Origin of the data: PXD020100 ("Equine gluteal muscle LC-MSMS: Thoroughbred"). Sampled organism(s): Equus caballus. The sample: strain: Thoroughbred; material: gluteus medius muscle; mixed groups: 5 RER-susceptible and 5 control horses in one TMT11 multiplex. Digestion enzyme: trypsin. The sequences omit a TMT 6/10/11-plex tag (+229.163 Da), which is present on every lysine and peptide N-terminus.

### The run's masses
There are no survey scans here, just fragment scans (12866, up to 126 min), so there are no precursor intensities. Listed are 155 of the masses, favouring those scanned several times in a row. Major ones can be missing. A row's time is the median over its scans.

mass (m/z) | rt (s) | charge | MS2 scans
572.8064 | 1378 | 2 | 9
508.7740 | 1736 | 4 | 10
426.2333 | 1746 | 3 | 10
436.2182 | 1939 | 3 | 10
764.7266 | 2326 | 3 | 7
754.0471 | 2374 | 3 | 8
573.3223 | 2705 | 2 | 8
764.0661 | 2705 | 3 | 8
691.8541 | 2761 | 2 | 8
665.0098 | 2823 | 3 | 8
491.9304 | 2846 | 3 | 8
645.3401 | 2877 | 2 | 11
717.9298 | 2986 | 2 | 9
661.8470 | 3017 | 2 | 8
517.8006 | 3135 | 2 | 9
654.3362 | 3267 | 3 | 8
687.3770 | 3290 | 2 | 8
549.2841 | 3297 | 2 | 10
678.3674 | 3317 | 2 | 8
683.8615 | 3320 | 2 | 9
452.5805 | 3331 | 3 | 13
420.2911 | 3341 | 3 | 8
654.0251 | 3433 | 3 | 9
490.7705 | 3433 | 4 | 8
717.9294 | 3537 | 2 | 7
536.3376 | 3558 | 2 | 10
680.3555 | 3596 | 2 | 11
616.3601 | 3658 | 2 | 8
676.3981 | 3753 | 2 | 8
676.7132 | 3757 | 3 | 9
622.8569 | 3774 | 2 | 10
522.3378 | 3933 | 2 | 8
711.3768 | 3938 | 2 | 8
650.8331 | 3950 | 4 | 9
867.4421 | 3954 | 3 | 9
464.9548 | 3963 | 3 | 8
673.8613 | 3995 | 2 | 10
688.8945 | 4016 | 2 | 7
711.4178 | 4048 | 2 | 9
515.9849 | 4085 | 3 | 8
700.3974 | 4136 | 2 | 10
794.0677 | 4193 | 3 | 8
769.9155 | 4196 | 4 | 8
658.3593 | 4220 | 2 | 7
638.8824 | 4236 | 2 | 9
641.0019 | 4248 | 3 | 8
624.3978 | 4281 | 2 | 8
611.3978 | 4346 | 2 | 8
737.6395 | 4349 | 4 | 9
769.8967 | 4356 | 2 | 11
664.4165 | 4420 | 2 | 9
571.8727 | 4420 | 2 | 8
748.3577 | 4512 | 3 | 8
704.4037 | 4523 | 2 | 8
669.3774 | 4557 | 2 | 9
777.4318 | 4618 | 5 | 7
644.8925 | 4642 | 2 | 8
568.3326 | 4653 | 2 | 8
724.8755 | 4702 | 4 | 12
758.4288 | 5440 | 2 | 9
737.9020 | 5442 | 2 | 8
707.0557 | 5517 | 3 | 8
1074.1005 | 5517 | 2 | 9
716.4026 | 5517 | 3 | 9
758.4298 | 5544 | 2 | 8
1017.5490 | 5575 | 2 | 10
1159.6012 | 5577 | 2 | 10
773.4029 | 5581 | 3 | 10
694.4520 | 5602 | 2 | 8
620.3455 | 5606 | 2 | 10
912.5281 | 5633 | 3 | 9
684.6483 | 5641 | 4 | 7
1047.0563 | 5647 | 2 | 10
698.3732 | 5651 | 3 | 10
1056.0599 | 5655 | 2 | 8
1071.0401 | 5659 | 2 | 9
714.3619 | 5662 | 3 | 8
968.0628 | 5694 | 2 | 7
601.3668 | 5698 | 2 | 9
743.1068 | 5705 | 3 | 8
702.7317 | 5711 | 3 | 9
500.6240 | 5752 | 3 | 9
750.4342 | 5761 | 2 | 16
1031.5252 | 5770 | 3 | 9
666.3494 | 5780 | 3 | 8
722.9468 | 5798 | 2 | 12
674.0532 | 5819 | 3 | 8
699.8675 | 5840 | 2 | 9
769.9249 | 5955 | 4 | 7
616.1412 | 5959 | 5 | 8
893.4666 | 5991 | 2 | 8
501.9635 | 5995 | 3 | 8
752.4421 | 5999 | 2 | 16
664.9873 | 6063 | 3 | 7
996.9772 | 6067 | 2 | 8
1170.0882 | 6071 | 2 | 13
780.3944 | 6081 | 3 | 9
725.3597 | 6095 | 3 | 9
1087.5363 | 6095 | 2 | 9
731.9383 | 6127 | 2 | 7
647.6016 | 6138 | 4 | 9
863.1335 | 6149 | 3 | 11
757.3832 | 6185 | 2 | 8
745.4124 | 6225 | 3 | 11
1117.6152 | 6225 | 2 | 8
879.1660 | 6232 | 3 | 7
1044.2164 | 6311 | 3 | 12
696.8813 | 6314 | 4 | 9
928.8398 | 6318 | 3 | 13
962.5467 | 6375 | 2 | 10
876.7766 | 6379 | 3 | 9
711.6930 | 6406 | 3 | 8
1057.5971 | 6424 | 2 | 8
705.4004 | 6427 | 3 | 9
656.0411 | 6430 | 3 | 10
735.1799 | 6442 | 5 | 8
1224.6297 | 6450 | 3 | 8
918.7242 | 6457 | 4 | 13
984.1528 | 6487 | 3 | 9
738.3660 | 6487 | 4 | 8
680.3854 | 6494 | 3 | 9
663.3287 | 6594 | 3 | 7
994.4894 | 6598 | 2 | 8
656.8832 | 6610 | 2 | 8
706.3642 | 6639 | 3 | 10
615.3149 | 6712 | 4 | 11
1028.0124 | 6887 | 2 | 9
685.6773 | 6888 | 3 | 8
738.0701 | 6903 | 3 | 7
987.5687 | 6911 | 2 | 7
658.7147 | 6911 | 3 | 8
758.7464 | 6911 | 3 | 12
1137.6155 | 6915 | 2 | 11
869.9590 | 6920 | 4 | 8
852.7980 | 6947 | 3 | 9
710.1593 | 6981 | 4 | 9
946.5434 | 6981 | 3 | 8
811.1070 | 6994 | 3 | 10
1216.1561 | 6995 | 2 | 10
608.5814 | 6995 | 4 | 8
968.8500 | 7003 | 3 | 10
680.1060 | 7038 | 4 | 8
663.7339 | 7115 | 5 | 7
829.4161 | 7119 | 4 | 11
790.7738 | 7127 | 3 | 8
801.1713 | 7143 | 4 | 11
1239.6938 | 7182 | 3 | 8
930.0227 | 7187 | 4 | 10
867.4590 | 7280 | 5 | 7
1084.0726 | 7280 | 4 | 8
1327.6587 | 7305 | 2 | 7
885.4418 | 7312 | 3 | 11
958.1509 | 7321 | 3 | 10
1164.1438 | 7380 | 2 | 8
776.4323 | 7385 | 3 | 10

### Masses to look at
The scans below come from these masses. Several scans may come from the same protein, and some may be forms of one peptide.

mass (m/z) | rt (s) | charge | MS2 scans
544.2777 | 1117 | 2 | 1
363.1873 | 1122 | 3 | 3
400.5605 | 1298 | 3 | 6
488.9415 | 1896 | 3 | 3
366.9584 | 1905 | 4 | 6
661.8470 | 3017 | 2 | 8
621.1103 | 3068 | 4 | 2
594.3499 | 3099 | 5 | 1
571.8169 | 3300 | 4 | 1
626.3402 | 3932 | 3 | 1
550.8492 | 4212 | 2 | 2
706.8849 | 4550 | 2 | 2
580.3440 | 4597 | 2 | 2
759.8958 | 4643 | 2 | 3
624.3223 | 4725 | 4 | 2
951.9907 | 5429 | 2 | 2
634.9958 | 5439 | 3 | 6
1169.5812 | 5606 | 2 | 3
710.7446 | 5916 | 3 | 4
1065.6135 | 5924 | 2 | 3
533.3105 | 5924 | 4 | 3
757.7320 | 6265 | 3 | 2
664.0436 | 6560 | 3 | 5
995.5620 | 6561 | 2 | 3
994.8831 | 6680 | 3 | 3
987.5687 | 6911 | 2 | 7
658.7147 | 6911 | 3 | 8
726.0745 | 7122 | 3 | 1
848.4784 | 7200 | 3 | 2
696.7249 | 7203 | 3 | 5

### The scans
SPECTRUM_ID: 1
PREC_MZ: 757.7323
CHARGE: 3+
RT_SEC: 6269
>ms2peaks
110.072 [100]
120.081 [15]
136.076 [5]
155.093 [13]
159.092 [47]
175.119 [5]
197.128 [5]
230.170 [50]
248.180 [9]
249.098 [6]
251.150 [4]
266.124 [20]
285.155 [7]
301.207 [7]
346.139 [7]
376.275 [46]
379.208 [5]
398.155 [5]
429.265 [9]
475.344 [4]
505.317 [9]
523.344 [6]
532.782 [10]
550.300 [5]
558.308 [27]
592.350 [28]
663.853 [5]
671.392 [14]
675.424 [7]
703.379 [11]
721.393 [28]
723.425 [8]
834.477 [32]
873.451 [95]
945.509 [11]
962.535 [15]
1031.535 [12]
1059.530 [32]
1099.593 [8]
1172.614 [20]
Assignments: 376.275 y(1) +K, 505.317 y(2) +E, 592.350 y(3) +S, 721.393 y(4) +E, 834.477 y(5) +L, 962.535 y(6) +Q, 1099.593 y(7) +H, 550.300 y(7)++, 301.207 b(1) +A, 429.265 b(2) +Q, 558.308 b(3) +E, 671.392 b(4) +L, 873.451 b(6) +SD, 1059.530 b(7) +W, 1172.614 b(8) +I, 703.379 y(4)-H2O, 945.509 y(6)-NH3, 1031.535 a(7), 251.150 int(IH), 266.124 int(HQ), 379.208 int(IHQ), 110.072 Imm-H, 159.092 Imm-W, 230.170 tag ion
Peptide matches:
1. AQELSDWIHQLESEK (99%)
Source protein: Troponin T, slow skeletal muscle (TNNT1, A0A5F5PEL3)

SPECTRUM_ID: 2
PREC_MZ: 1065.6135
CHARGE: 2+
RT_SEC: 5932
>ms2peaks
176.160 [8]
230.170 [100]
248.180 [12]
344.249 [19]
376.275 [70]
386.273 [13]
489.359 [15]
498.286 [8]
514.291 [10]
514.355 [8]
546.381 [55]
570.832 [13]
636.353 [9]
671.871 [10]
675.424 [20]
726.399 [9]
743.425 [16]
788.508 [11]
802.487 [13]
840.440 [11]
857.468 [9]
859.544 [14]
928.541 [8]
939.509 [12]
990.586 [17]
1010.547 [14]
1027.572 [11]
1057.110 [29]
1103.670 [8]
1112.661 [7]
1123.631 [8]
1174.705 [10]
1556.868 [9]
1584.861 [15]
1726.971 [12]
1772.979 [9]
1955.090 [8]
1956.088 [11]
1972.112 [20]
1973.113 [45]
Assignments: 376.275 y(1) +K, 489.359 y(2) +L, 546.381 y(3) +G, 675.424 y(4) +E, 788.508 y(5) +L, 859.544 y(6) +A, 990.586 y(7) +M, 1103.670 y(8) +I, 1174.705 y(9) +A, 386.273 b(1) +R, 743.425 b(4) +EVE, 857.468 b(5) +N, 1027.572 b(7) +VA, 514.291 b(7)++, 570.832 b(8)++ +I, 636.353 b(9)++ +M, 671.871 b(10)++ +A, 1584.861 b(12) +LE, 1726.971 y(14)-H2O, 498.286 b(2)-NH3, 726.399 b(4)-NH3, 840.440 b(5)-NH3, 939.509 b(6)-NH3, 1010.547 b(7)-NH3, 1123.631 b(8)-NH3, 1556.868 a(12), 1057.110 parent-NH3++, 230.170 tag ion
Peptide matches:
1. REVENVAIMALEGLK (99%)
Source protein: Creatine kinase S-type, mitochondrial (CKMT2, F6X8T2)

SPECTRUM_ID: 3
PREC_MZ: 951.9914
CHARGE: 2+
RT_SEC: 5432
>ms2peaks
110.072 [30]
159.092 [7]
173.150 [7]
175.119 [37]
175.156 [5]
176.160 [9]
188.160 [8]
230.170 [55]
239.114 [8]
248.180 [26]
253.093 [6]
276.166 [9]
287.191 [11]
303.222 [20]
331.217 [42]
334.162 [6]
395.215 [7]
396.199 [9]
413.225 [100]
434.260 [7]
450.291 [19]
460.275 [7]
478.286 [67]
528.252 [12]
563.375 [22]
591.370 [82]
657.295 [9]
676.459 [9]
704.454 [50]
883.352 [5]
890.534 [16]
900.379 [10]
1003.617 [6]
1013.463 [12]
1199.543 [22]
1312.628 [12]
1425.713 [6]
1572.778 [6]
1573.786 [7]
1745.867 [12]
Assignments: 175.119 y(1) +R, 276.166 y(2) +T, 413.225 y(3) +H, 528.252 y(4) +D, 657.295 y(5) +E, 900.379 y(7) +NE, 1013.463 y(8) +I, 1199.543 y(9) +W, 1312.628 y(10) +I, 1425.713 y(11) +L, 1572.778 y(12) +F, 331.217 b(1) +T, 478.286 b(2) +F, 591.370 b(3) +L, 704.454 b(4) +I, 890.534 b(5) +W, 1003.617 b(6) +I, 395.215 y(3)-H2O, 396.199 y(3)-NH3, 883.352 y(7)-NH3, 460.275 b(2)-H2O, 303.222 a(1), 450.291 a(2), 563.375 a(3), 676.459 a(4), 239.114 int(HT), 253.093 int(DH), 110.072 Imm-H, 159.092 Imm-W, 230.170 tag ion, 1573.786 y(12) isotope
Peptide matches:
1. TFLIWINEEDHTR (99%)
Source protein: Creatine kinase S-type, mitochondrial (CKMT2, F6X8T2)

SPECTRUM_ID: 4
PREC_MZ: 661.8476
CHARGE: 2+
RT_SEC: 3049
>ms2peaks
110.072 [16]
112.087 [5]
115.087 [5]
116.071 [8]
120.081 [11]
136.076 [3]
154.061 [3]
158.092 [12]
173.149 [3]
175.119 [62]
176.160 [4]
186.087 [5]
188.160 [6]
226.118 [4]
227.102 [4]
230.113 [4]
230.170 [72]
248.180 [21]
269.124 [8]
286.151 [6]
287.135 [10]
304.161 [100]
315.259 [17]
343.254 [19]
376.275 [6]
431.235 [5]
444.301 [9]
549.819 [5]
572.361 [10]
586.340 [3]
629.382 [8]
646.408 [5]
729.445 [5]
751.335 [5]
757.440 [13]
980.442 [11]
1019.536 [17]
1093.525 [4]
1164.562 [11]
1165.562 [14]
Assignments: 175.119 y(1) +R, 304.161 y(2) +E, 751.335 y(6), 980.442 y(8) +TQ, 343.254 b(1) +I, 444.301 b(2) +T, 572.361 b(3) +Q, 629.382 b(4) +G, 757.440 b(5) +Q, 1019.536 b(7) +FD, 158.092 y(1)-NH3, 286.151 y(2)-H2O, 287.135 y(2)-NH3, 315.259 a(1), 729.445 a(5), 186.087 int(QG), 230.113 int(TQ), 112.087 Imm-R-NH3, 120.081 Imm-F, 230.170 tag ion
Peptide matches:
1. ITQGQFDER (99%)
Source protein: Creatine kinase S-type, mitochondrial (CKMT2, F6X8T2)

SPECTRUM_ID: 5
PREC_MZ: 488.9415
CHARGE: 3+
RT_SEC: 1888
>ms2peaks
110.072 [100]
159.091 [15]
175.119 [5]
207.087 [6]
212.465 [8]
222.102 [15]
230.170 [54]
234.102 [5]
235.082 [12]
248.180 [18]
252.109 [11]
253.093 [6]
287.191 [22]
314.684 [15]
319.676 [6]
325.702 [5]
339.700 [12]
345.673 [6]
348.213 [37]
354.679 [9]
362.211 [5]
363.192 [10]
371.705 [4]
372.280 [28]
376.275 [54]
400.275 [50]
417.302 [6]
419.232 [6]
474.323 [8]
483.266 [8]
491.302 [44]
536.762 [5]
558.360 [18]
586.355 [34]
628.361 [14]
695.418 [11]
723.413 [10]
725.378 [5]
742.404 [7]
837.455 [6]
Assignments: 376.275 y(1) +K, 491.302 y(2) +D, 628.361 y(3) +H, 314.684 y(3)++, 742.404 y(4) +N, 371.705 y(4)++, 287.191 b(1) +G, 400.275 b(2) +I, 586.355 b(3) +W, 723.413 b(4) +H, 362.211 b(4)++, 837.455 b(5) +N, 419.232 b(5)++, 725.378 y(4)-NH3, 363.192 y(4)-NH3++, 536.762 b(7)-NH3++, 372.280 a(2), 558.360 a(3), 695.418 a(4), 483.266 parent-NH3+++, 252.109 int(HN), 253.093 int(HD), 110.072 Imm-H, 159.091 Imm-W, 230.170 tag ion
Peptide matches:
1. GIWHNHDK (99%)
Source protein: Creatine kinase S-type, mitochondrial (CKMT2, F6X8T2)

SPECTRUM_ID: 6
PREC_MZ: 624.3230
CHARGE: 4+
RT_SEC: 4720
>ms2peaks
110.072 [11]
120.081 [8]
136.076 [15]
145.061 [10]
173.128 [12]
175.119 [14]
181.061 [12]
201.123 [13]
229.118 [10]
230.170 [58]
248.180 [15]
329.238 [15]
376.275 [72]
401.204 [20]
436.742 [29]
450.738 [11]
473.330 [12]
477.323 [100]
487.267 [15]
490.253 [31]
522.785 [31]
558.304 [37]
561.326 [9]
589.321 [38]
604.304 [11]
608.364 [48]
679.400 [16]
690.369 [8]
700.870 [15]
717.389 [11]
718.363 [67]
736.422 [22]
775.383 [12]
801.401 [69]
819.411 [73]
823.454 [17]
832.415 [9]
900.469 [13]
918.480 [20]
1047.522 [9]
Assignments: 175.119 y(1) +R, 604.304 y(5), 717.389 y(6) +I, 832.415 y(7) +D, 436.742 b(7)++, 487.267 b(8)++ +T, 522.785 b(9)++ +A, 558.304 b(10)++ +A, 700.870 b(13)++ +VAD, 136.076 Imm-Y, 230.170 tag ion
Peptide matches:
1. RGTGGVDTAAVADVYDISNIDR (90%)
Source protein: Creatine kinase S-type, mitochondrial (CKMT2, F6X8T2)

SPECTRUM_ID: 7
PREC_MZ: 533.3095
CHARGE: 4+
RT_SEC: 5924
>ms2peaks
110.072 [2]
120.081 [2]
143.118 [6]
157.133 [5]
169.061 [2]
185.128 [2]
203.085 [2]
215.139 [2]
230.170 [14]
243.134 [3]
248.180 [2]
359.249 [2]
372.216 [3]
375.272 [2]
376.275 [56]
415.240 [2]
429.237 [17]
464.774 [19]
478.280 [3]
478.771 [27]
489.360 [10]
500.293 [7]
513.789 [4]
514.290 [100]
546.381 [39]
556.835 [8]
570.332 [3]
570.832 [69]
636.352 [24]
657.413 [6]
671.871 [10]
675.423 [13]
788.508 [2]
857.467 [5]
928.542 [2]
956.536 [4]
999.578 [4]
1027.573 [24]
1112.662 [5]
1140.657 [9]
The same neutral mass as scan 2, at another charge and at about the same time. Shared peaks include scan 2's b(8)++, b(9)++, b(10)++, y(1), y(2), y(3), y(4) and y(5).
Assignments: 376.275 y(1) +K, 489.360 y(2) +L, 546.381 y(3) +G, 675.423 y(4) +E, 788.508 y(5) +L, 372.216 b(4)++, 857.467 b(5) +N, 429.237 b(5)++, 956.536 b(6) +V, 478.771 b(6)++, 1027.573 b(7) +A, 514.290 b(7)++, 1140.657 b(8) +I, 570.832 b(8)++, 636.352 b(9)++ +M, 671.871 b(10)++ +A, 359.249 y(1)-NH3, 657.413 y(4)-H2O, 928.542 a(6), 999.578 a(7), 1112.662 a(8), 157.133 int(AI-CO), 185.128 int(AI), 203.085 int(MA), 215.139 int(LE-CO), 243.134 int(LE), 415.240 int(VAIM), 230.170 tag ion
Peptide matches:
1. REVENVAIMALEGLK (99%)
Source protein: Creatine kinase S-type, mitochondrial (CKMT2, F6X8T2)

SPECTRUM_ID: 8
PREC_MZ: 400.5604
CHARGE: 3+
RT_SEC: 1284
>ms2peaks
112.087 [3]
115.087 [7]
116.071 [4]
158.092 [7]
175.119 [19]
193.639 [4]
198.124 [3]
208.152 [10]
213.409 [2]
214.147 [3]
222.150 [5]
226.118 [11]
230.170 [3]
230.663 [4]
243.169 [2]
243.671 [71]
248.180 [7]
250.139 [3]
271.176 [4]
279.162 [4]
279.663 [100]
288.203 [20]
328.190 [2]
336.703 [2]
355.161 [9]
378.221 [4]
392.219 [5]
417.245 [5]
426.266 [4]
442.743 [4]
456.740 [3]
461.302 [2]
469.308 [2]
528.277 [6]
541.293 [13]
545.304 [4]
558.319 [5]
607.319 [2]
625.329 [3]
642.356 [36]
Assignments: 175.119 y(1) +R, 288.203 y(2) +L, 417.245 y(3) +E, 545.304 y(4) +Q, 642.356 y(5) +P, 193.639 b(1)++ +R, 222.150 b(2)++ +G, 558.319 b(3) +D, 279.663 b(3)++, 328.190 b(4)++ +P, 392.219 b(5)++ +Q, 456.740 b(6)++ +E, 158.092 y(1)-NH3, 271.176 y(2)-NH3, 528.277 y(4)-NH3, 625.329 y(5)-NH3, 426.266 b(2)-NH3, 541.293 b(3)-NH3, 198.124 int(PQ-CO), 226.118 int(PQ), 355.161 int(PQE), 112.087 Imm-R-NH3, 230.170 tag ion
Peptide matches:
1. RGDPQELR (99%)
Source protein: Solute carrier family 25 member 12 (SLC25A12, F6Z6J3)

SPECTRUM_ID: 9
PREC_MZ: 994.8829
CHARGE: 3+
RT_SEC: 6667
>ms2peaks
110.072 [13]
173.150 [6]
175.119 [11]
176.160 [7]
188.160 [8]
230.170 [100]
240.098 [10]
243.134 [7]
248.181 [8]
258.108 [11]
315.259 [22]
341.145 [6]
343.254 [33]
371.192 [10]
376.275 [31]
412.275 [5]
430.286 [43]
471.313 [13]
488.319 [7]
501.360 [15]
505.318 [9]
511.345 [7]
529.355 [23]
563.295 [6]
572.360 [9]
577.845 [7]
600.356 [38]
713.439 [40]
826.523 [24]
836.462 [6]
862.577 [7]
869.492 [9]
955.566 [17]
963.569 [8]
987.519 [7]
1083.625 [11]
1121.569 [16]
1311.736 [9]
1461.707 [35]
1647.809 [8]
Assignments: 376.275 y(1) +K, 505.318 y(2) +E, 862.577 y(3) +K, 577.845 y(5)++ +YE, 836.462 y(10)++, 343.254 b(1) +I, 471.313 b(2) +Q, 600.356 b(3) +E, 713.439 b(4) +I, 826.523 b(5) +I, 955.566 b(6) +E, 1083.625 b(7) +Q, 1311.736 b(9) +LD, 315.259 a(1), 572.360 a(3), 240.098 int(QE-H2O), 243.134 int(EI), 258.108 int(QE), 371.192 int(QEI), 230.170 tag ion
Peptide matches:
1. IQEIIEQLDVTTSEYEKEK (99%)
Source protein: 60 kDa heat shock protein, mitochondrial (HSPD1, A0A9L0S8L8)
Another precursor seems to contribute: LSVPQDLMMEELSLR (2+), giving 175.119 y(1), 430.286 b(2), 488.319 y(4), 529.355 b(3), 869.492 b(6), 1121.569 y(9), 1461.707 y(12), 1647.809 y(14)

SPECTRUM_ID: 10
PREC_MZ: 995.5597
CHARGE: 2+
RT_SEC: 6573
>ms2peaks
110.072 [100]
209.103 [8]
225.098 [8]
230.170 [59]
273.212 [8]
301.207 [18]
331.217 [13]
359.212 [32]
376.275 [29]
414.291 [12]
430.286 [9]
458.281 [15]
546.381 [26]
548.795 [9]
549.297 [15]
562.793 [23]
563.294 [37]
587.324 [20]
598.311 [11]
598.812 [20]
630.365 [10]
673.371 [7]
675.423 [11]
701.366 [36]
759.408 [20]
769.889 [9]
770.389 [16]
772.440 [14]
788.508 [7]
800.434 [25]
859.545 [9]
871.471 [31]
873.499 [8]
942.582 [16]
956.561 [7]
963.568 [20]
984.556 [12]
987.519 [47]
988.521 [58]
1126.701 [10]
Against scan 7, the neutral mass is about 140.10 Da lighter. Shared peaks include scan 7's y(1), y(3), y(4) and y(5).
Assignments: 376.275 y(1) +K, 546.381 y(3) +GL, 675.423 y(4) +E, 788.508 y(5) +L, 859.545 y(6) +A, 359.212 b(1) +E, 458.281 b(2) +V, 587.324 b(3) +E, 701.366 b(4) +N, 800.434 b(5) +V, 871.471 b(6) +A, 984.556 b(7) +I, 942.582 y(7)-CH4SO, 1126.701 y(9)-CH4SO, 331.217 a(1), 430.286 a(2), 673.371 a(4), 772.440 a(5), 956.561 a(7), 963.568 parent-CH4SO++, 230.170 tag ion
Peptide matches:
1. EVENVAIM[Oxidation]ALEGLK (99%)
Source protein: Creatine kinase S-type, mitochondrial (CKMT2, F6X8T2)

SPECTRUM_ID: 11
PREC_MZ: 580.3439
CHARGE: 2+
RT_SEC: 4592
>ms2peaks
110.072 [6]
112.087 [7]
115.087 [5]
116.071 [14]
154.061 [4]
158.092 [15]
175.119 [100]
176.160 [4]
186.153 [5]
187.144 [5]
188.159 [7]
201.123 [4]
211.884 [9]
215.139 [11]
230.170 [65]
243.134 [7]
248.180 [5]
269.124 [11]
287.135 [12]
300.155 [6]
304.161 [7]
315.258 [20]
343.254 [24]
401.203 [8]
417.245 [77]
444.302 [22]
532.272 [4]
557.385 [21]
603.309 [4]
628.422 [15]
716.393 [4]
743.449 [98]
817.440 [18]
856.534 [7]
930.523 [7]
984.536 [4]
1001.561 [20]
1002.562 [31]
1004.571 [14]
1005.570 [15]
Assignments: 175.119 y(1) +R, 304.161 y(2) +E, 417.245 y(3) +I, 532.272 y(4) +D, 603.309 y(5) +A, 716.393 y(6) +L, 817.440 y(7) +T, 343.254 b(1) +L, 444.302 b(2) +T, 557.385 b(3) +L, 628.422 b(4) +A, 743.449 b(5) +D, 856.534 b(6) +I, 158.092 y(1)-NH3, 287.135 y(2)-NH3, 315.258 a(1), 187.144 int(TL-CO), 215.139 int(TL), 243.134 int(IE), 300.155 int(LAD), 401.203 int(TLAD), 112.087 Imm-R-NH3, 230.170 tag ion
Peptide matches:
1. LTLADIER (99%)
Source protein: Solute carrier family 25 member 12 (SLC25A12, F6Z6J3)

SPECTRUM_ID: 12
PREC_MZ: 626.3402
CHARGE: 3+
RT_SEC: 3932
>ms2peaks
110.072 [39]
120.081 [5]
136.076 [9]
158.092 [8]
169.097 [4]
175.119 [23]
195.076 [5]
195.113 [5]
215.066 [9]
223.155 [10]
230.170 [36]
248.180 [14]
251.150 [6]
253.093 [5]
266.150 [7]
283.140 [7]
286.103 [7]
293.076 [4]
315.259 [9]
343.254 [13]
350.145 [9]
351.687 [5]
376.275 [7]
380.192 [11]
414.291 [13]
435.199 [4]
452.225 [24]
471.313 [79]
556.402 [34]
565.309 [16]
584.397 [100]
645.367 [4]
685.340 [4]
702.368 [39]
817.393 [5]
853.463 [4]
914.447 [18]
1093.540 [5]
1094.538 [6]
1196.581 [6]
Assignments: 175.119 y(1) +R, 452.225 y(4) +GGY, 565.309 y(5) +I, 702.368 y(6) +H, 351.687 y(6)++, 817.393 y(7) +D, 914.447 y(8) +P, 1196.581 y(11) +PAN, 343.254 b(1) +I, 414.291 b(2) +A, 471.313 b(3) +G, 584.397 b(4) +L, 158.092 y(1)-NH3, 435.199 y(4)-NH3, 685.340 y(6)-NH3, 315.259 a(1), 556.402 a(4), 169.097 int(PA), 195.113 int(PP), 223.155 int(HI-CO), 251.150 int(HI), 253.093 int(DH), 266.150 int(PPA), 283.140 int(PAN), 350.145 int(PDH), 380.192 int(PPAN), 110.072 Imm-H, 136.076 Imm-Y, 230.170 tag ion
Peptide matches:
1. IAGLPPANPDHIGGYR (99%)
Source protein: Solute carrier family 25 member 12 (SLC25A12, F6Z6J3)

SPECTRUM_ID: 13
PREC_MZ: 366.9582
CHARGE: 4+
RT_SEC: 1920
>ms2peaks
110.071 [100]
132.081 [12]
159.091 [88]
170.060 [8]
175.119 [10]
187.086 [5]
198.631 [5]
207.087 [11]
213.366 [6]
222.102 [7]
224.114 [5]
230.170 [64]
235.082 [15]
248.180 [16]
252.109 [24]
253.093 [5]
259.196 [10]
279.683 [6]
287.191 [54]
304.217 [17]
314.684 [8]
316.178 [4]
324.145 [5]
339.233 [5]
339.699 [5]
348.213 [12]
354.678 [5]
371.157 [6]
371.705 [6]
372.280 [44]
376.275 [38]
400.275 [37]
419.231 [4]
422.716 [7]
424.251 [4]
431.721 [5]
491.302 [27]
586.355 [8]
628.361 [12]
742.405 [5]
Same neutral mass as scan 5, at another charge. The peaks in common include that scan's b(3), b(5)++, y(1), y(2), y(3), y(3)++, y(4) and y(4)++.
Assignments: 376.275 y(1) +K, 491.302 y(2) +D, 628.361 y(3) +H, 314.684 y(3)++, 742.405 y(4) +N, 371.705 y(4)++, 287.191 b(1) +G, 400.275 b(2) +I, 586.355 b(3) +W, 419.231 b(5)++ +HN, 431.721 y(5)-NH3++, 259.196 a(1), 372.280 a(2), 224.114 int(HN-CO), 252.109 int(HN), 253.093 int(HD), 324.145 int(WH), 110.071 Imm-H, 159.091 Imm-W, 230.170 tag ion
Peptide matches:
1. GIWHNHDK (99%)
Source protein: Creatine kinase S-type, mitochondrial (CKMT2, F6X8T2)

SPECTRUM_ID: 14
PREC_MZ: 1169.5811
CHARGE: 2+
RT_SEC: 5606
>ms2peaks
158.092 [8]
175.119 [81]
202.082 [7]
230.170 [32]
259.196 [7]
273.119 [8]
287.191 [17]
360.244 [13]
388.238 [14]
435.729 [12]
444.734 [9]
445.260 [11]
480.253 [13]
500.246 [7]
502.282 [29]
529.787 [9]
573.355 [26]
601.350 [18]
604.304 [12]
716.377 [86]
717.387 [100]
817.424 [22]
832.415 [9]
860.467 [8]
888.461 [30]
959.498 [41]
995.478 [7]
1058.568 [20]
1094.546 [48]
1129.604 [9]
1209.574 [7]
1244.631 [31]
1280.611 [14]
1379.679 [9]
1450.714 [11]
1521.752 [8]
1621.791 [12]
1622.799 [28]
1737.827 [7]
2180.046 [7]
Relative to scan 6, the neutral mass is about 156.12 Da lighter. Shared peaks include scan 6's y(1), y(5), y(6) and y(7).
Assignments: 175.119 y(1) +R, 604.304 y(5), 717.387 y(6) +I, 832.415 y(7) +D, 995.478 y(8) +Y, 1094.546 y(9) +V, 1209.574 y(10) +D, 1280.611 y(11) +A, 1379.679 y(12) +V, 1450.714 y(13) +A, 1521.752 y(14) +A, 1622.799 y(15) +T, 1737.827 y(16) +D, 287.191 b(1) +G, 388.238 b(2) +T, 445.260 b(3) +G, 502.282 b(4) +G, 601.350 b(5) +V, 716.377 b(6) +D, 817.424 b(7) +T, 888.461 b(8) +A, 959.498 b(9) +A, 1058.568 b(10) +V, 1129.604 b(11) +A, 1244.631 b(12) +D, 1621.791 b(15) +VYD, 158.092 y(1)-NH3, 273.119 y(2)-NH3, 500.246 y(4)-NH3, 259.196 a(1), 360.244 a(2), 573.355 a(5), 860.467 a(8), 202.082 int(SN), 230.170 tag ion
Peptide matches:
1. GTGGVDTAAVADVYDISNIDR (99%)
Source protein: Creatine kinase S-type, mitochondrial (CKMT2, F6X8T2)

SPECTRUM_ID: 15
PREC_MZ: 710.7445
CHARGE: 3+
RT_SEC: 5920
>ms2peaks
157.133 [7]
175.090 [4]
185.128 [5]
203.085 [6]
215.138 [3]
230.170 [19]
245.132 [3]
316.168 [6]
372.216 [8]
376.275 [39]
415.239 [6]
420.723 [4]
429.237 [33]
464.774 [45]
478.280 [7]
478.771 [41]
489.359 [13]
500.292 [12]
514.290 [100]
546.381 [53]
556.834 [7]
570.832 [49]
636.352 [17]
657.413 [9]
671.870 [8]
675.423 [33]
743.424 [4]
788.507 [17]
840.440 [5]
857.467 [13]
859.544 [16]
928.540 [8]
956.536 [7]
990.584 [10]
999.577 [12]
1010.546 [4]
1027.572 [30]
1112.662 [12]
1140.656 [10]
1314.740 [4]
The same neutral mass as scan 2, at another charge and at about the same time. Recurring here: scan 2's b(10)++, y(1), y(2), y(3), y(4), y(5), y(6) and y(7).
Assignments: 376.275 y(1) +K, 489.359 y(2) +L, 546.381 y(3) +G, 675.423 y(4) +E, 788.507 y(5) +L, 859.544 y(6) +A, 990.584 y(7) +M, 743.424 b(4), 372.216 b(4)++, 857.467 b(5) +N, 429.237 b(5)++, 956.536 b(6) +V, 478.771 b(6)++, 1027.572 b(7) +A, 514.290 b(7)++, 1140.656 b(8) +I, 570.832 b(8)++, 636.352 b(9)++ +M, 671.870 b(10)++ +A, 657.413 y(4)-H2O, 840.440 b(5)-NH3, 420.723 b(5)-NH3++, 1010.546 b(7)-NH3, 928.540 a(6), 999.577 a(7), 1112.662 a(8), 157.133 int(AI-CO), 175.090 int(MA-CO), 185.128 int(AI), 203.085 int(MA), 245.132 int(IM), 316.168 int(AIM), 415.239 int(VAIM), 230.170 tag ion
Peptide matches:
1. REVENVAIMALEGLK (99%)
Source protein: Creatine kinase S-type, mitochondrial (CKMT2, F6X8T2)

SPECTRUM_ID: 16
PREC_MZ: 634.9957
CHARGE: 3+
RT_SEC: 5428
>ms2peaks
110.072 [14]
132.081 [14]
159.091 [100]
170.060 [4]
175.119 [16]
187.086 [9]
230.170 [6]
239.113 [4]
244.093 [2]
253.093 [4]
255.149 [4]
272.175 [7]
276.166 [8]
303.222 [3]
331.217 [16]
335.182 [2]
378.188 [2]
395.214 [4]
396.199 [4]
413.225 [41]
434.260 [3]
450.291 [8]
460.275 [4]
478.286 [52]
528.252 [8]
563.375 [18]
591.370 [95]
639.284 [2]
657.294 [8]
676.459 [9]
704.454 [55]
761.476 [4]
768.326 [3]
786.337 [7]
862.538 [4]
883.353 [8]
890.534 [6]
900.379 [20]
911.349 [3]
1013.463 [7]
The same neutral mass as scan 3, at another charge and at about the same time. Shared peaks include that scan's b(5), y(1), y(2), y(3), y(4), y(5), y(7) and y(8).
Assignments: 175.119 y(1) +R, 276.166 y(2) +T, 413.225 y(3) +H, 528.252 y(4) +D, 657.294 y(5) +E, 786.337 y(6) +E, 900.379 y(7) +N, 1013.463 y(8) +I, 331.217 b(1) +T, 478.286 b(2) +F, 591.370 b(3) +L, 704.454 b(4) +I, 890.534 b(5) +W, 395.214 y(3)-H2O, 396.199 y(3)-NH3, 639.284 y(5)-H2O, 768.326 y(6)-H2O, 883.353 y(7)-NH3, 460.275 b(2)-H2O, 303.222 a(1), 450.291 a(2), 563.375 a(3), 676.459 a(4), 862.538 a(5), 239.113 int(HT), 244.093 int(NE), 253.093 int(DH), 110.072 Imm-H, 159.091 Imm-W, 230.170 tag ion
Peptide matches:
1. TFLIWINEEDHTR (99%)
Source protein: Creatine kinase S-type, mitochondrial (CKMT2, F6X8T2)

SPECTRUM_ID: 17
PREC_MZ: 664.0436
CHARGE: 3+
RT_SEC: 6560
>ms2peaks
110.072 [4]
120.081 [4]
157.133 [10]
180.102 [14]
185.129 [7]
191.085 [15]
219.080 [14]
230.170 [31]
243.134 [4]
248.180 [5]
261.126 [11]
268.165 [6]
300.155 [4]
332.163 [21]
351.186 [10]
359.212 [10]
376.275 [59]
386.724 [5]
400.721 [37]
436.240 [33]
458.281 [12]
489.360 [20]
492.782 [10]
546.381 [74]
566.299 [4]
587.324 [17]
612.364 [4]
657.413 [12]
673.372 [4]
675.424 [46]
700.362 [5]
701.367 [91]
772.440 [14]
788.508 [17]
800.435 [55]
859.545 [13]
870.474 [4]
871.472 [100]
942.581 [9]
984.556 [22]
The same neutral mass as scan 10, in a different charge state and at about the same time. Shared peaks include that scan's b(5), b(6), b(7), y(1), y(3), y(4), y(5) and y(6).
Assignments: 376.275 y(1) +K, 489.360 y(2) +L, 546.381 y(3) +G, 675.424 y(4) +E, 788.508 y(5) +L, 859.545 y(6) +A, 359.212 b(1) +E, 458.281 b(2) +V, 587.324 b(3) +E, 701.367 b(4) +N, 800.435 b(5) +V, 871.472 b(6) +A, 984.556 b(7) +I, 657.413 y(4)-H2O, 942.581 y(7)-CH4SO, 673.372 a(4), 772.440 a(5), 157.133 int(AI-CO), 185.129 int(AI), 191.085 int(M[Oxidation]A-CO), 219.080 int(M[Oxidation]A), 243.134 int(LE), 261.126 int(IM[Oxidation]), 300.155 int(LEG), 332.163 int(AIM[Oxidation]), 230.170 tag ion
Peptide matches:
1. EVENVAIM[Oxidation]ALEGLK (99%)
Source protein: Creatine kinase S-type, mitochondrial (CKMT2, F6X8T2)

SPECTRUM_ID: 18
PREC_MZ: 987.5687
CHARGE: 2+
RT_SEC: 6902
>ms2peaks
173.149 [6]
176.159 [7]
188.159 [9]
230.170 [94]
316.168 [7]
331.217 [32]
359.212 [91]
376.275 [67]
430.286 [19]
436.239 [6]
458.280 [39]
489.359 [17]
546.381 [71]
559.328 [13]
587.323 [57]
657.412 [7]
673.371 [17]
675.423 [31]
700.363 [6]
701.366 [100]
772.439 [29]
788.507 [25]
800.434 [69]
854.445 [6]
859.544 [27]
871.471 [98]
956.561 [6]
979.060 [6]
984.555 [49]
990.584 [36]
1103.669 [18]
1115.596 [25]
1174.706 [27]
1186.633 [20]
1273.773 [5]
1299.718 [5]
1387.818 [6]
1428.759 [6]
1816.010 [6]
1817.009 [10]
Against scan 10, this peptide measures about 15.98 Da lighter. Recurring here: that scan's b(5), b(6), b(7), y(1), y(3), y(4), y(5) and y(6).
Assignments: 376.275 y(1) +K, 489.359 y(2) +L, 546.381 y(3) +G, 675.423 y(4) +E, 788.507 y(5) +L, 859.544 y(6) +A, 990.584 y(7) +M, 1103.669 y(8) +I, 1174.706 y(9) +A, 1273.773 y(10) +V, 1387.818 y(11) +N, 359.212 b(1) +E, 458.280 b(2) +V, 587.323 b(3) +E, 701.366 b(4) +N, 800.434 b(5) +V, 871.471 b(6) +A, 984.555 b(7) +I, 1115.596 b(8) +M, 1186.633 b(9) +A, 1299.718 b(10) +L, 1428.759 b(11) +E, 657.412 y(4)-H2O, 854.445 b(6)-NH3, 331.217 a(1), 430.286 a(2), 559.328 a(3), 673.371 a(4), 772.439 a(5), 956.561 a(7), 979.060 parent-NH3++, 316.168 int(AIM), 230.170 tag ion
Peptide matches:
1. EVENVAIMALEGLK (99%)
Source protein: Creatine kinase S-type, mitochondrial (CKMT2, F6X8T2)

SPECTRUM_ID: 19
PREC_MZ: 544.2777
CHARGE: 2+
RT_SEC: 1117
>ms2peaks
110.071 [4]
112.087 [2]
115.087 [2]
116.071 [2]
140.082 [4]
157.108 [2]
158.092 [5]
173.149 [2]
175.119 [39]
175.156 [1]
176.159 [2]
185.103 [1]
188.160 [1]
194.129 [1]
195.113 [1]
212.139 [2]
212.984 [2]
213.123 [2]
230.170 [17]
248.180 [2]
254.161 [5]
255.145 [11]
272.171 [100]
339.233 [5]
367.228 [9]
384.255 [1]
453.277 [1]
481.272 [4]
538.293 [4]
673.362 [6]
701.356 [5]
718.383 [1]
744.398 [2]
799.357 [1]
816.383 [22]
Assignments: 175.119 y(1) +R, 272.171 y(2) +P, 367.228 b(1) +H, 481.272 b(2) +N, 538.293 b(3) +G, 701.356 b(4) +Y, 816.383 b(5) +D, 157.108 y(1)-H2O, 158.092 y(1)-NH3, 254.161 y(2)-H2O, 255.145 y(2)-NH3, 799.357 b(5)-NH3, 339.233 a(1), 453.277 a(2), 673.362 a(4), 110.071 Imm-H, 112.087 Imm-R-NH3, 230.170 tag ion
Peptide matches:
1. HNGYDPR (99%)
Source protein: Creatine kinase S-type, mitochondrial (CKMT2, F6X8T2)

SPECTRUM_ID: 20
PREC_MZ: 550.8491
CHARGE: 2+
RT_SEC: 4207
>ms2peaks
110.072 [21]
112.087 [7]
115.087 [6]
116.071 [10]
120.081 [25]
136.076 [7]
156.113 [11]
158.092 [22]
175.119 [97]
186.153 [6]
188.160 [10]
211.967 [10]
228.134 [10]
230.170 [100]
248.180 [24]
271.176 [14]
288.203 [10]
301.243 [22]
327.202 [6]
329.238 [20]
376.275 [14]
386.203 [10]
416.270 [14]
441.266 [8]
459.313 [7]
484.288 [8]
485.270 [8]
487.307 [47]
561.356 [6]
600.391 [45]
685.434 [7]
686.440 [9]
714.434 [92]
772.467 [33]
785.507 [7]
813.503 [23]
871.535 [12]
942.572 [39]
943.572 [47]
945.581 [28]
Assignments: 175.119 y(1) +R, 288.203 y(2) +L, 685.434 y(6), 772.467 y(7) +S, 329.238 b(1) +V, 416.270 b(2) +S, 487.307 b(3) +A, 600.391 b(4) +L, 714.434 b(5) +N, 813.503 b(6) +V, 158.092 y(1)-NH3, 271.176 y(2)-NH3, 484.288 y(4)-NH3, 301.243 a(1), 459.313 a(3), 686.440 a(5), 785.507 a(6), 228.134 int(LN), 327.202 int(LNV), 386.203 int(SALN), 112.087 Imm-R-NH3, 230.170 tag ion
Peptide matches:
1. VSALNVLR (99%)
Source protein: Solute carrier family 25 member 12 (SLC25A12, F6Z6J3)

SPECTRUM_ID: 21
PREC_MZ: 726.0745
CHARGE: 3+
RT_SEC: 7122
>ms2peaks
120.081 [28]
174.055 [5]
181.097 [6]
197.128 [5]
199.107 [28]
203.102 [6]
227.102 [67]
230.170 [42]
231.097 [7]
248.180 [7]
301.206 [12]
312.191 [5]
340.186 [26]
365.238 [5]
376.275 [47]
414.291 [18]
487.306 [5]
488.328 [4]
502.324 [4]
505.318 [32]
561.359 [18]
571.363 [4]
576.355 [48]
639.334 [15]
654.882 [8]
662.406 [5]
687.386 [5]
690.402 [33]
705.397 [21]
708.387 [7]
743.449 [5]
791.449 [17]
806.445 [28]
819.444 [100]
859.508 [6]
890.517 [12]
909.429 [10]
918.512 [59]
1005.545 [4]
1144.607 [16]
Assignments: 376.275 y(1) +K, 505.318 y(2) +E, 576.355 y(3) +A, 705.397 y(4) +E, 806.445 y(5) +T, 301.206 b(1) +A, 414.291 b(2) +L, 561.359 b(3) +F, 690.402 b(4) +E, 819.444 b(5) +E, 918.512 b(6) +V, 1144.607 b(8) +PE, 487.306 y(2)-H2O, 687.386 y(4)-H2O, 662.406 a(4), 791.449 a(5), 890.517 a(6), 197.128 int(VP), 199.107 int(PE-CO), 203.102 int(TE-CO), 227.102 int(PE), 231.097 int(TE), 340.186 int(PEL), 120.081 Imm-F, 230.170 tag ion
Peptide matches:
1. ALFEEVPELLTEAEK (99%)
Source protein: Bifunctional purine biosynthesis protein ATIC (ATIC, F7C555)

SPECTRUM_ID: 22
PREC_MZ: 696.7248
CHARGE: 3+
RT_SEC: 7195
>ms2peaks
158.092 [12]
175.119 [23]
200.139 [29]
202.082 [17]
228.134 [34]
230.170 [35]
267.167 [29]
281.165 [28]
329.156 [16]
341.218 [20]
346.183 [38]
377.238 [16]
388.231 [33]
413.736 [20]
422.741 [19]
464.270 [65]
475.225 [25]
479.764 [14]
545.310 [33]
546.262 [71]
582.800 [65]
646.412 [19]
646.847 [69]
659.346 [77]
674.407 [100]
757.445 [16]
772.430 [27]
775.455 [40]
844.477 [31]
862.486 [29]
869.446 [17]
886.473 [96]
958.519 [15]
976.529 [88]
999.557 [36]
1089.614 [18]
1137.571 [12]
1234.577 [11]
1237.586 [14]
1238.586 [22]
Assignments: 175.119 y(1) +R, 346.183 y(3) +NG, 475.225 y(4) +E, 546.262 y(5) +A, 659.346 y(6) +L, 772.430 y(7) +L, 886.473 y(8) +N, 999.557 y(9) +I, 377.238 b(1) +F, 464.270 b(2) +S, 674.407 b(4) +PL, 775.455 b(5) +T, 862.486 b(6) +S, 976.529 b(7) +N, 1089.614 b(8) +L, 158.092 y(1)-NH3, 329.156 y(3)-NH3, 869.446 y(8)-NH3, 757.445 b(5)-H2O, 844.477 b(6)-H2O, 958.519 b(7)-H2O, 646.412 a(4), 200.139 int(NL-CO), 202.082 int(SN), 228.134 int(NL), 341.218 int(NLI), 230.170 tag ion
Peptide matches:
1. FSPLTSNLINLLAENGR (99%)
Source protein: ATP synthase peripheral stalk subunit OSCP, mitochondrial (ATP5PO, A0A9L0SXV8)

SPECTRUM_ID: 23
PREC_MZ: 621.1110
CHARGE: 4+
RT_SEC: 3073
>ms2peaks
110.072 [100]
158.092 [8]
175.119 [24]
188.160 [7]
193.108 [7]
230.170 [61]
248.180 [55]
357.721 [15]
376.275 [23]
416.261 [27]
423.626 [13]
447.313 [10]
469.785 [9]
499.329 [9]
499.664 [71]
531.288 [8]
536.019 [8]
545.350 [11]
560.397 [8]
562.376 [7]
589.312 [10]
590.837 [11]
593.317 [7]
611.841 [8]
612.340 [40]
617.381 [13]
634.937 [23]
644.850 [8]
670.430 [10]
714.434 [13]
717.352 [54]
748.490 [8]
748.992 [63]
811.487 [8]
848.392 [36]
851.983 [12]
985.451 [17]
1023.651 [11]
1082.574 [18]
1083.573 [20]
Assignments: 175.119 y(1) +R, 416.261 y(3) +QL, 531.288 y(4) +D, 717.352 y(6) +GE, 848.392 y(7) +M, 985.451 y(8) +H, 634.937 b(5)++, 423.626 b(5)+++, 748.992 b(7)++ +ID, 499.664 b(7)+++, 545.350 b(8)+++ +H, 158.092 y(1)-NH3, 110.072 Imm-H, 230.170 tag ion
Peptide matches:
1. KKPLNIDHMGEDQLR (99%)
Source protein: Troponin T, slow skeletal muscle (TNNT1, A0A5F5PEL3)

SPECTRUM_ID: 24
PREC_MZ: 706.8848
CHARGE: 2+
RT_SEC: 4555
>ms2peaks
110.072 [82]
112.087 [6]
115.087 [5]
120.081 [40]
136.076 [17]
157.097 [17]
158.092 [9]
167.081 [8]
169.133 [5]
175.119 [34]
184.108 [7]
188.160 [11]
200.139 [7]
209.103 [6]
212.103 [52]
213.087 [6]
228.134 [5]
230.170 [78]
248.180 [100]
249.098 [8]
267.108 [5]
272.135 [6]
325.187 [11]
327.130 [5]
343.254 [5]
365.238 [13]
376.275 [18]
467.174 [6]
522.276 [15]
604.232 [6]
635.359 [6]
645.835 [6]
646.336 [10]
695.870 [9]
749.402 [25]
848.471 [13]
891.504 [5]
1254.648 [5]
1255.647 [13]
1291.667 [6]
Assignments: 175.119 y(1) +R, 891.504 y(7), 522.276 b(2) +YE, 635.359 b(3) +I, 749.402 b(4) +N, 848.471 b(5) +V, 158.092 y(1)-NH3, 272.135 y(2)-NH3, 365.238 a(1), 112.087 Imm-R-NH3, 136.076 Imm-Y, 230.170 tag ion
Peptide matches:
1. YEINVLYNR (99%)
Source protein: Troponin T, slow skeletal muscle (TNNT1, A0A5F5PEL3)

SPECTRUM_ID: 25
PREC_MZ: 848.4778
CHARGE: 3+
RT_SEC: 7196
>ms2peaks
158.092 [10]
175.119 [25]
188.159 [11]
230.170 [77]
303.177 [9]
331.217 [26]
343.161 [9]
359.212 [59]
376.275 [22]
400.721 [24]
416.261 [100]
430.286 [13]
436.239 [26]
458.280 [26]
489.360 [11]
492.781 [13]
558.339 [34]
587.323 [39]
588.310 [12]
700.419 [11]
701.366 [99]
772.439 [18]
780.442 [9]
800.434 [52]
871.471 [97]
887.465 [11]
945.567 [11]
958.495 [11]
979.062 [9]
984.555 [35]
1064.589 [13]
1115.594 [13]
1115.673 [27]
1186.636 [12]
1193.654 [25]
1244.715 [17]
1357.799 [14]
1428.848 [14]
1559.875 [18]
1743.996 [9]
Compared with scan 18, the neutral mass is about 569.29 Da heavier. Recurring here: scan 18's b(2), b(3), b(4), b(5), b(6), b(7), b(8) and b(9). Shifted by that mass: scan 18's y(1) to 945.567 (y(7) here), y(3) to 1115.673 (y(9) here), y(4) to 1244.715 (y(10) here), y(5) to 1357.799 (y(11) here), y(6) to 1428.848 (y(12) here).
Assignments: 175.119 y(1) +R, 303.177 y(3) +AG, 416.261 y(4) +L, 588.310 y(6) +GD, 945.567 y(7) +K, 1115.673 y(9) +GL, 558.339 y(9)++, 1244.715 y(10) +E, 1357.799 y(11) +L, 1428.848 y(12) +A, 1559.875 y(13) +M, 780.442 y(13)++, 1743.996 y(15) +AI, 979.062 y(17)++ +NV, 359.212 b(1) +E, 458.280 b(2) +V, 587.323 b(3) +E, 701.366 b(4) +N, 800.434 b(5) +V, 871.471 b(6) +A, 984.555 b(7) +I, 1115.594 b(8) +M, 1186.636 b(9) +A, 1064.589 b(16)++, 158.092 y(1)-NH3, 331.217 a(1), 430.286 a(2), 772.439 a(5), 343.161 int(VEN), 230.170 tag ion
Peptide matches:
1. EVENVAIMALEGLKGDLAGR (99%)
Source protein: Creatine kinase S-type, mitochondrial (CKMT2, F6X8T2)

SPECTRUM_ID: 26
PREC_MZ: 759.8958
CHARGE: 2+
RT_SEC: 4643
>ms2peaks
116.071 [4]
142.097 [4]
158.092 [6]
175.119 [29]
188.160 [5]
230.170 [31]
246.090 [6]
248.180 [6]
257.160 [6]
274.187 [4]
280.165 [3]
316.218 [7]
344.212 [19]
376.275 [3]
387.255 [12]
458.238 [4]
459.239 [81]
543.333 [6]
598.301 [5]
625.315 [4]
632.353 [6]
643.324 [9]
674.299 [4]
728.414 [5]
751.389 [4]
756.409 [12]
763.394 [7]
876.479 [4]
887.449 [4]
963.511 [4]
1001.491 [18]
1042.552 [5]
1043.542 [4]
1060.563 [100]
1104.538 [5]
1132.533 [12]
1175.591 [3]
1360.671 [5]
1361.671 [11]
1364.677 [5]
Assignments: 175.119 y(1) +R, 274.187 y(2) +V, 632.353 y(6), 763.394 y(7) +M, 876.479 y(8) +I, 963.511 y(9) +S, 1060.563 y(10) +P, 1175.591 y(11) +D, 344.212 b(1) +N, 459.239 b(2) +D, 643.324 b(4) +PS, 756.409 b(5) +I, 887.449 b(6) +M, 1001.491 b(8) +GG, 1132.533 b(9) +M, 158.092 y(1)-NH3, 257.160 y(2)-NH3, 1042.552 y(10)-H2O, 1043.542 y(10)-NH3, 625.315 b(4)-H2O, 316.218 a(1), 728.414 a(5), 1104.538 a(9), 751.389 parent-NH3++, 246.090 int(MGG), 230.170 tag ion
Peptide matches:
1. NDPSIMGGMIVR (99%)
Source protein: ATP synthase peripheral stalk subunit OSCP, mitochondrial (ATP5PO, A0A9L0SXV8)

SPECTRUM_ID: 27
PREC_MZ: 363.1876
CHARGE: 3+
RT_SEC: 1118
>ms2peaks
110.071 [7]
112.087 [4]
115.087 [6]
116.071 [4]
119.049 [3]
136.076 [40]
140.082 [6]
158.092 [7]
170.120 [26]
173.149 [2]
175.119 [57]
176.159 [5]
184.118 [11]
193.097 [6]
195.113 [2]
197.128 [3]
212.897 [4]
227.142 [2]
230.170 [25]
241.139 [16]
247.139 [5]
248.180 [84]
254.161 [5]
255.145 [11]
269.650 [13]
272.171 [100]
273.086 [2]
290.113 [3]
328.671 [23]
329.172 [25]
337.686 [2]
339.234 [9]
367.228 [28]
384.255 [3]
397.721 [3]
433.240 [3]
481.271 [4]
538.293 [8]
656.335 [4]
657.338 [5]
Same neutral mass as scan 19, at another charge and at about the same time. Shared peaks include that scan's b(1), b(2), b(3), y(1) and y(2).
Assignments: 175.119 y(1) +R, 272.171 y(2) +P, 367.228 b(1) +H, 184.118 b(1)++, 481.271 b(2) +N, 241.139 b(2)++, 538.293 b(3) +G, 269.650 b(3)++, 158.092 y(1)-NH3, 254.161 y(2)-H2O, 255.145 y(2)-NH3, 339.234 a(1), 110.071 Imm-H, 112.087 Imm-R-NH3, 136.076 Imm-Y, 230.170 tag ion
Peptide matches:
1. HNGYDPR (98%)
Source protein: Creatine kinase S-type, mitochondrial (CKMT2, F6X8T2)

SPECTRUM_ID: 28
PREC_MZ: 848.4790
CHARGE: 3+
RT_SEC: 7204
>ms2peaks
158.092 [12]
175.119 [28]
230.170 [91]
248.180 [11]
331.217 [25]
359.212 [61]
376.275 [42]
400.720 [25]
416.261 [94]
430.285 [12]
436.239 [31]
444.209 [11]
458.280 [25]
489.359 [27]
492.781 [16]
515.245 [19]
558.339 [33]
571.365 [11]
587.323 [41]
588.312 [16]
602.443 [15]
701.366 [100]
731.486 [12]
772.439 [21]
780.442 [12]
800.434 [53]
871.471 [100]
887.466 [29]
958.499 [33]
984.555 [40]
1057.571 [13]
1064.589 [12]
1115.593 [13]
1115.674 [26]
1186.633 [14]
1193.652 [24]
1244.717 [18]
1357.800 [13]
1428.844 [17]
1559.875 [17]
Same precursor as scan 25 and at about the same time. The peaks in common include scan 25's y(6), y(9), y(9)++, y(10), y(11), y(12), y(13) and y(13)++.
Assignments: 175.119 y(1) +R, 416.261 y(4) +LAG, 588.312 y(6) +GD, 1115.674 y(9) +GLK, 558.339 y(9)++, 1244.717 y(10) +E, 1357.800 y(11) +L, 1428.844 y(12) +A, 1559.875 y(13) +M, 780.442 y(13)++, 359.212 b(1) +E, 458.280 b(2) +V, 587.323 b(3) +E, 701.366 b(4) +N, 800.434 b(5) +V, 871.471 b(6) +A, 984.555 b(7) +I, 1115.593 b(8) +M, 1186.633 b(9) +A, 1064.589 b(16)++, 158.092 y(1)-NH3, 331.217 a(1), 430.285 a(2), 772.439 a(5), 230.170 tag ion
Peptide matches:
1. EVENVAIMALEGLKGDLAGR (99%)
Source protein: Creatine kinase S-type, mitochondrial (CKMT2, F6X8T2)

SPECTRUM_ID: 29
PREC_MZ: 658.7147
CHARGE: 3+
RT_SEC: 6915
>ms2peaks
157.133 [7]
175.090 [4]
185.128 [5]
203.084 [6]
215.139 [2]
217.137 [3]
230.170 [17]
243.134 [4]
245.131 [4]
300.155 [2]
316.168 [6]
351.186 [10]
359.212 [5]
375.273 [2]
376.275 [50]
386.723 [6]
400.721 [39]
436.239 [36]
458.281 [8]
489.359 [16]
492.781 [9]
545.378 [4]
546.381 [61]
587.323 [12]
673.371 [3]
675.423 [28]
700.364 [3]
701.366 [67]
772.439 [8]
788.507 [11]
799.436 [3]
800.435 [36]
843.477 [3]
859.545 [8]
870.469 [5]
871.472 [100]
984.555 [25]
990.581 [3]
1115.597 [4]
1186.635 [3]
The same neutral mass as scan 18, at another charge and at about the same time. Recurring here: scan 18's b(9), y(1), y(2), y(3), y(4), y(5), y(6) and y(7).
Assignments: 376.275 y(1) +K, 489.359 y(2) +L, 546.381 y(3) +G, 675.423 y(4) +E, 788.507 y(5) +L, 859.545 y(6) +A, 990.581 y(7) +M, 359.212 b(1) +E, 458.281 b(2) +V, 587.323 b(3) +E, 701.366 b(4) +N, 800.435 b(5) +V, 871.472 b(6) +A, 984.555 b(7) +I, 1115.597 b(8) +M, 1186.635 b(9) +A, 673.371 a(4), 772.439 a(5), 843.477 a(6), 157.133 int(AI-CO), 175.090 int(MA-CO), 185.128 int(AI), 203.084 int(MA), 215.139 int(LE-CO), 217.137 int(IM-CO), 243.134 int(LE), 245.131 int(IM), 300.155 int(LEG), 316.168 int(AIM), 230.170 tag ion
Peptide matches:
1. EVENVAIMALEGLK (99%)
Source protein: Creatine kinase S-type, mitochondrial (CKMT2, F6X8T2)

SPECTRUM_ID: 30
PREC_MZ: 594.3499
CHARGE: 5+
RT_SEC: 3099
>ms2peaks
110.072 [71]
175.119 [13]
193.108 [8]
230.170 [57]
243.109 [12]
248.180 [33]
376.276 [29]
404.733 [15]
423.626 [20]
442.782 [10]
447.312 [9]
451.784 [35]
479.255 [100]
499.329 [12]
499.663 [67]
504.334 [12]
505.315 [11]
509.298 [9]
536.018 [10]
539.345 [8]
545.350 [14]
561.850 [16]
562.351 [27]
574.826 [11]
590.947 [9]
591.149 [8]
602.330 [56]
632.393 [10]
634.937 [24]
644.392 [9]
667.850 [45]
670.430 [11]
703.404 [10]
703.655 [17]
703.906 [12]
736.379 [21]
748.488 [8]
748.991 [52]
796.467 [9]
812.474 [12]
Compared with scan 23, this peptide measures about 486.30 Da heavier. Shared peaks include scan 23's b(5)++, b(5)+++, b(7)++, b(7)+++ and b(8)+++.
Assignments: 376.276 y(1) +K, 505.315 y(2) +E, 451.784 y(5)++ +QLR, 509.298 y(6)++ +D, 602.330 y(8)++ +GE, 667.850 y(9)++ +M, 736.379 y(10)++ +H, 634.937 b(5)++, 423.626 b(5)+++, 748.991 b(7)++ +ID, 499.663 b(7)+++, 545.350 b(8)+++ +H, 644.392 y(3)-NH3, 442.782 y(5)-H2O++, 590.947 parent-NH3^5, 110.072 Imm-H, 230.170 tag ion, 591.149 parent-NH3^5 isotope
Peptide matches:
1. KKPLNIDHMGEDQLREK (99%)
Source protein: Troponin T, slow skeletal muscle (TNNT1, A0A5F5PEL3)

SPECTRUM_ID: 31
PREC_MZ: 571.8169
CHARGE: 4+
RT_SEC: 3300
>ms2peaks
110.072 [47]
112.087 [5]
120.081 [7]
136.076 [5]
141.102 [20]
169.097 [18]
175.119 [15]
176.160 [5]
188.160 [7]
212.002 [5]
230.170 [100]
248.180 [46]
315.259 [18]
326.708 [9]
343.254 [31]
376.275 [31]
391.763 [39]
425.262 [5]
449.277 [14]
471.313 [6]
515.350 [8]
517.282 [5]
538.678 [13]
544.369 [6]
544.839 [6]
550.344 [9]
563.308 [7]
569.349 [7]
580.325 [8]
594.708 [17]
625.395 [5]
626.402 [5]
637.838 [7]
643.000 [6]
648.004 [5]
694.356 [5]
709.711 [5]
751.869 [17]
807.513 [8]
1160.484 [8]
Assignments: 376.275 y(1) +K, 391.763 y(4)++ +IHR, 449.277 y(5)++ +D, 580.325 y(7)++ +FD, 637.838 y(8)++ +D, 648.004 y(14)+++, 343.254 b(1) +I, 569.349 b(3) +PE, 563.308 b(8)++, 694.356 b(10)++ +FD, 751.869 b(11)++ +D, 515.350 y(2)-NH3, 326.708 y(3)-NH3++, 315.259 a(1), 110.072 Imm-H, 112.087 Imm-R-NH3, 120.081 Imm-F, 230.170 tag ion
Peptide matches:
1. IPEGERVDFDDIHRK (99%)
Source protein: Troponin T, slow skeletal muscle (TNNT1, A0A5F5PEL3)

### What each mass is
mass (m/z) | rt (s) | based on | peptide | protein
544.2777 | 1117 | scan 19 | HNGYDPR | CKMT2
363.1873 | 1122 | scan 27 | HNGYDPR | CKMT2
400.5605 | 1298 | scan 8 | RGDPQELR | SLC25A12
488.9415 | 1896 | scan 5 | GIWHNHDK | CKMT2
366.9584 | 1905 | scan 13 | GIWHNHDK | CKMT2
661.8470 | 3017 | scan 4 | ITQGQFDER | CKMT2
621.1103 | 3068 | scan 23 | KKPLNIDHMGEDQLR | TNNT1
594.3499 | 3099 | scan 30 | KKPLNIDHMGEDQLREK | TNNT1
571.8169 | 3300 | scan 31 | IPEGERVDFDDIHRK | TNNT1
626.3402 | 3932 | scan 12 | IAGLPPANPDHIGGYR | SLC25A12
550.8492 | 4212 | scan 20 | VSALNVLR | SLC25A12
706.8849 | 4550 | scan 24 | YEINVLYNR | TNNT1
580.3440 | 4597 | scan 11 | LTLADIER | SLC25A12
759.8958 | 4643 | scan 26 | NDPSIMGGMIVR | ATP5PO
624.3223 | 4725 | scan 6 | RGTGGVDTAAVADVYDISNIDR | CKMT2
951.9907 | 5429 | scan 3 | TFLIWINEEDHTR | CKMT2
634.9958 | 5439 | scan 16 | TFLIWINEEDHTR | CKMT2
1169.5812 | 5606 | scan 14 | GTGGVDTAAVADVYDISNIDR | CKMT2
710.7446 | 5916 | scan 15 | REVENVAIMALEGLK | CKMT2
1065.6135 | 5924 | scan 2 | REVENVAIMALEGLK | CKMT2
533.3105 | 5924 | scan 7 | REVENVAIMALEGLK | CKMT2
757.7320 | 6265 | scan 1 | AQELSDWIHQLESEK | TNNT1
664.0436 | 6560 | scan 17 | EVENVAIM[Oxidation]ALEGLK | CKMT2
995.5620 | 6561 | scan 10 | EVENVAIM[Oxidation]ALEGLK | CKMT2
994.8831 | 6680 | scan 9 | IQEIIEQLDVTTSEYEKEK | HSPD1
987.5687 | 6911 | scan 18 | EVENVAIMALEGLK | CKMT2
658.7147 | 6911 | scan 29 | EVENVAIMALEGLK | CKMT2
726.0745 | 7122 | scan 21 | ALFEEVPELLTEAEK | ATIC
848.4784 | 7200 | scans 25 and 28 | EVENVAIMALEGLKGDLAGR | CKMT2
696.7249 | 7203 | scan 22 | FSPLTSNLINLLAENGR | ATP5PO

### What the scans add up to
- Scans 1, 23, 24, 30 and 31: 5 peptides of Troponin T, slow skeletal muscle (TNNT1, A0A5F5PEL3). These scans cover residues 46-60, 181-212 and 224-232 of its 253 residues.
- Scans 2, 3, 4, 5, 6, 7, 10, 13, 14, 15, 16, 17, 18, 19, 25, 27, 28 and 29: 9 peptides of Creatine kinase S-type, mitochondrial (CKMT2, F6X8T2). These scans cover residues 279-285, 298-306, 334-354, 398-418 and 502-523 of its 567 residues.
- Scans 8, 11, 12 and 20: 4 peptides of Solute carrier family 25 member 12 (SLC25A12, F6Z6J3). These scans cover residues 24-31, 298-305, 480-487 and 639-654 of its 691 residues.
- Scans 22 and 26: 2 peptides of ATP synthase peripheral stalk subunit OSCP, mitochondrial (ATP5PO, A0A9L0SXV8). These scans cover residues 115-131 and 191-202 of its 227 residues.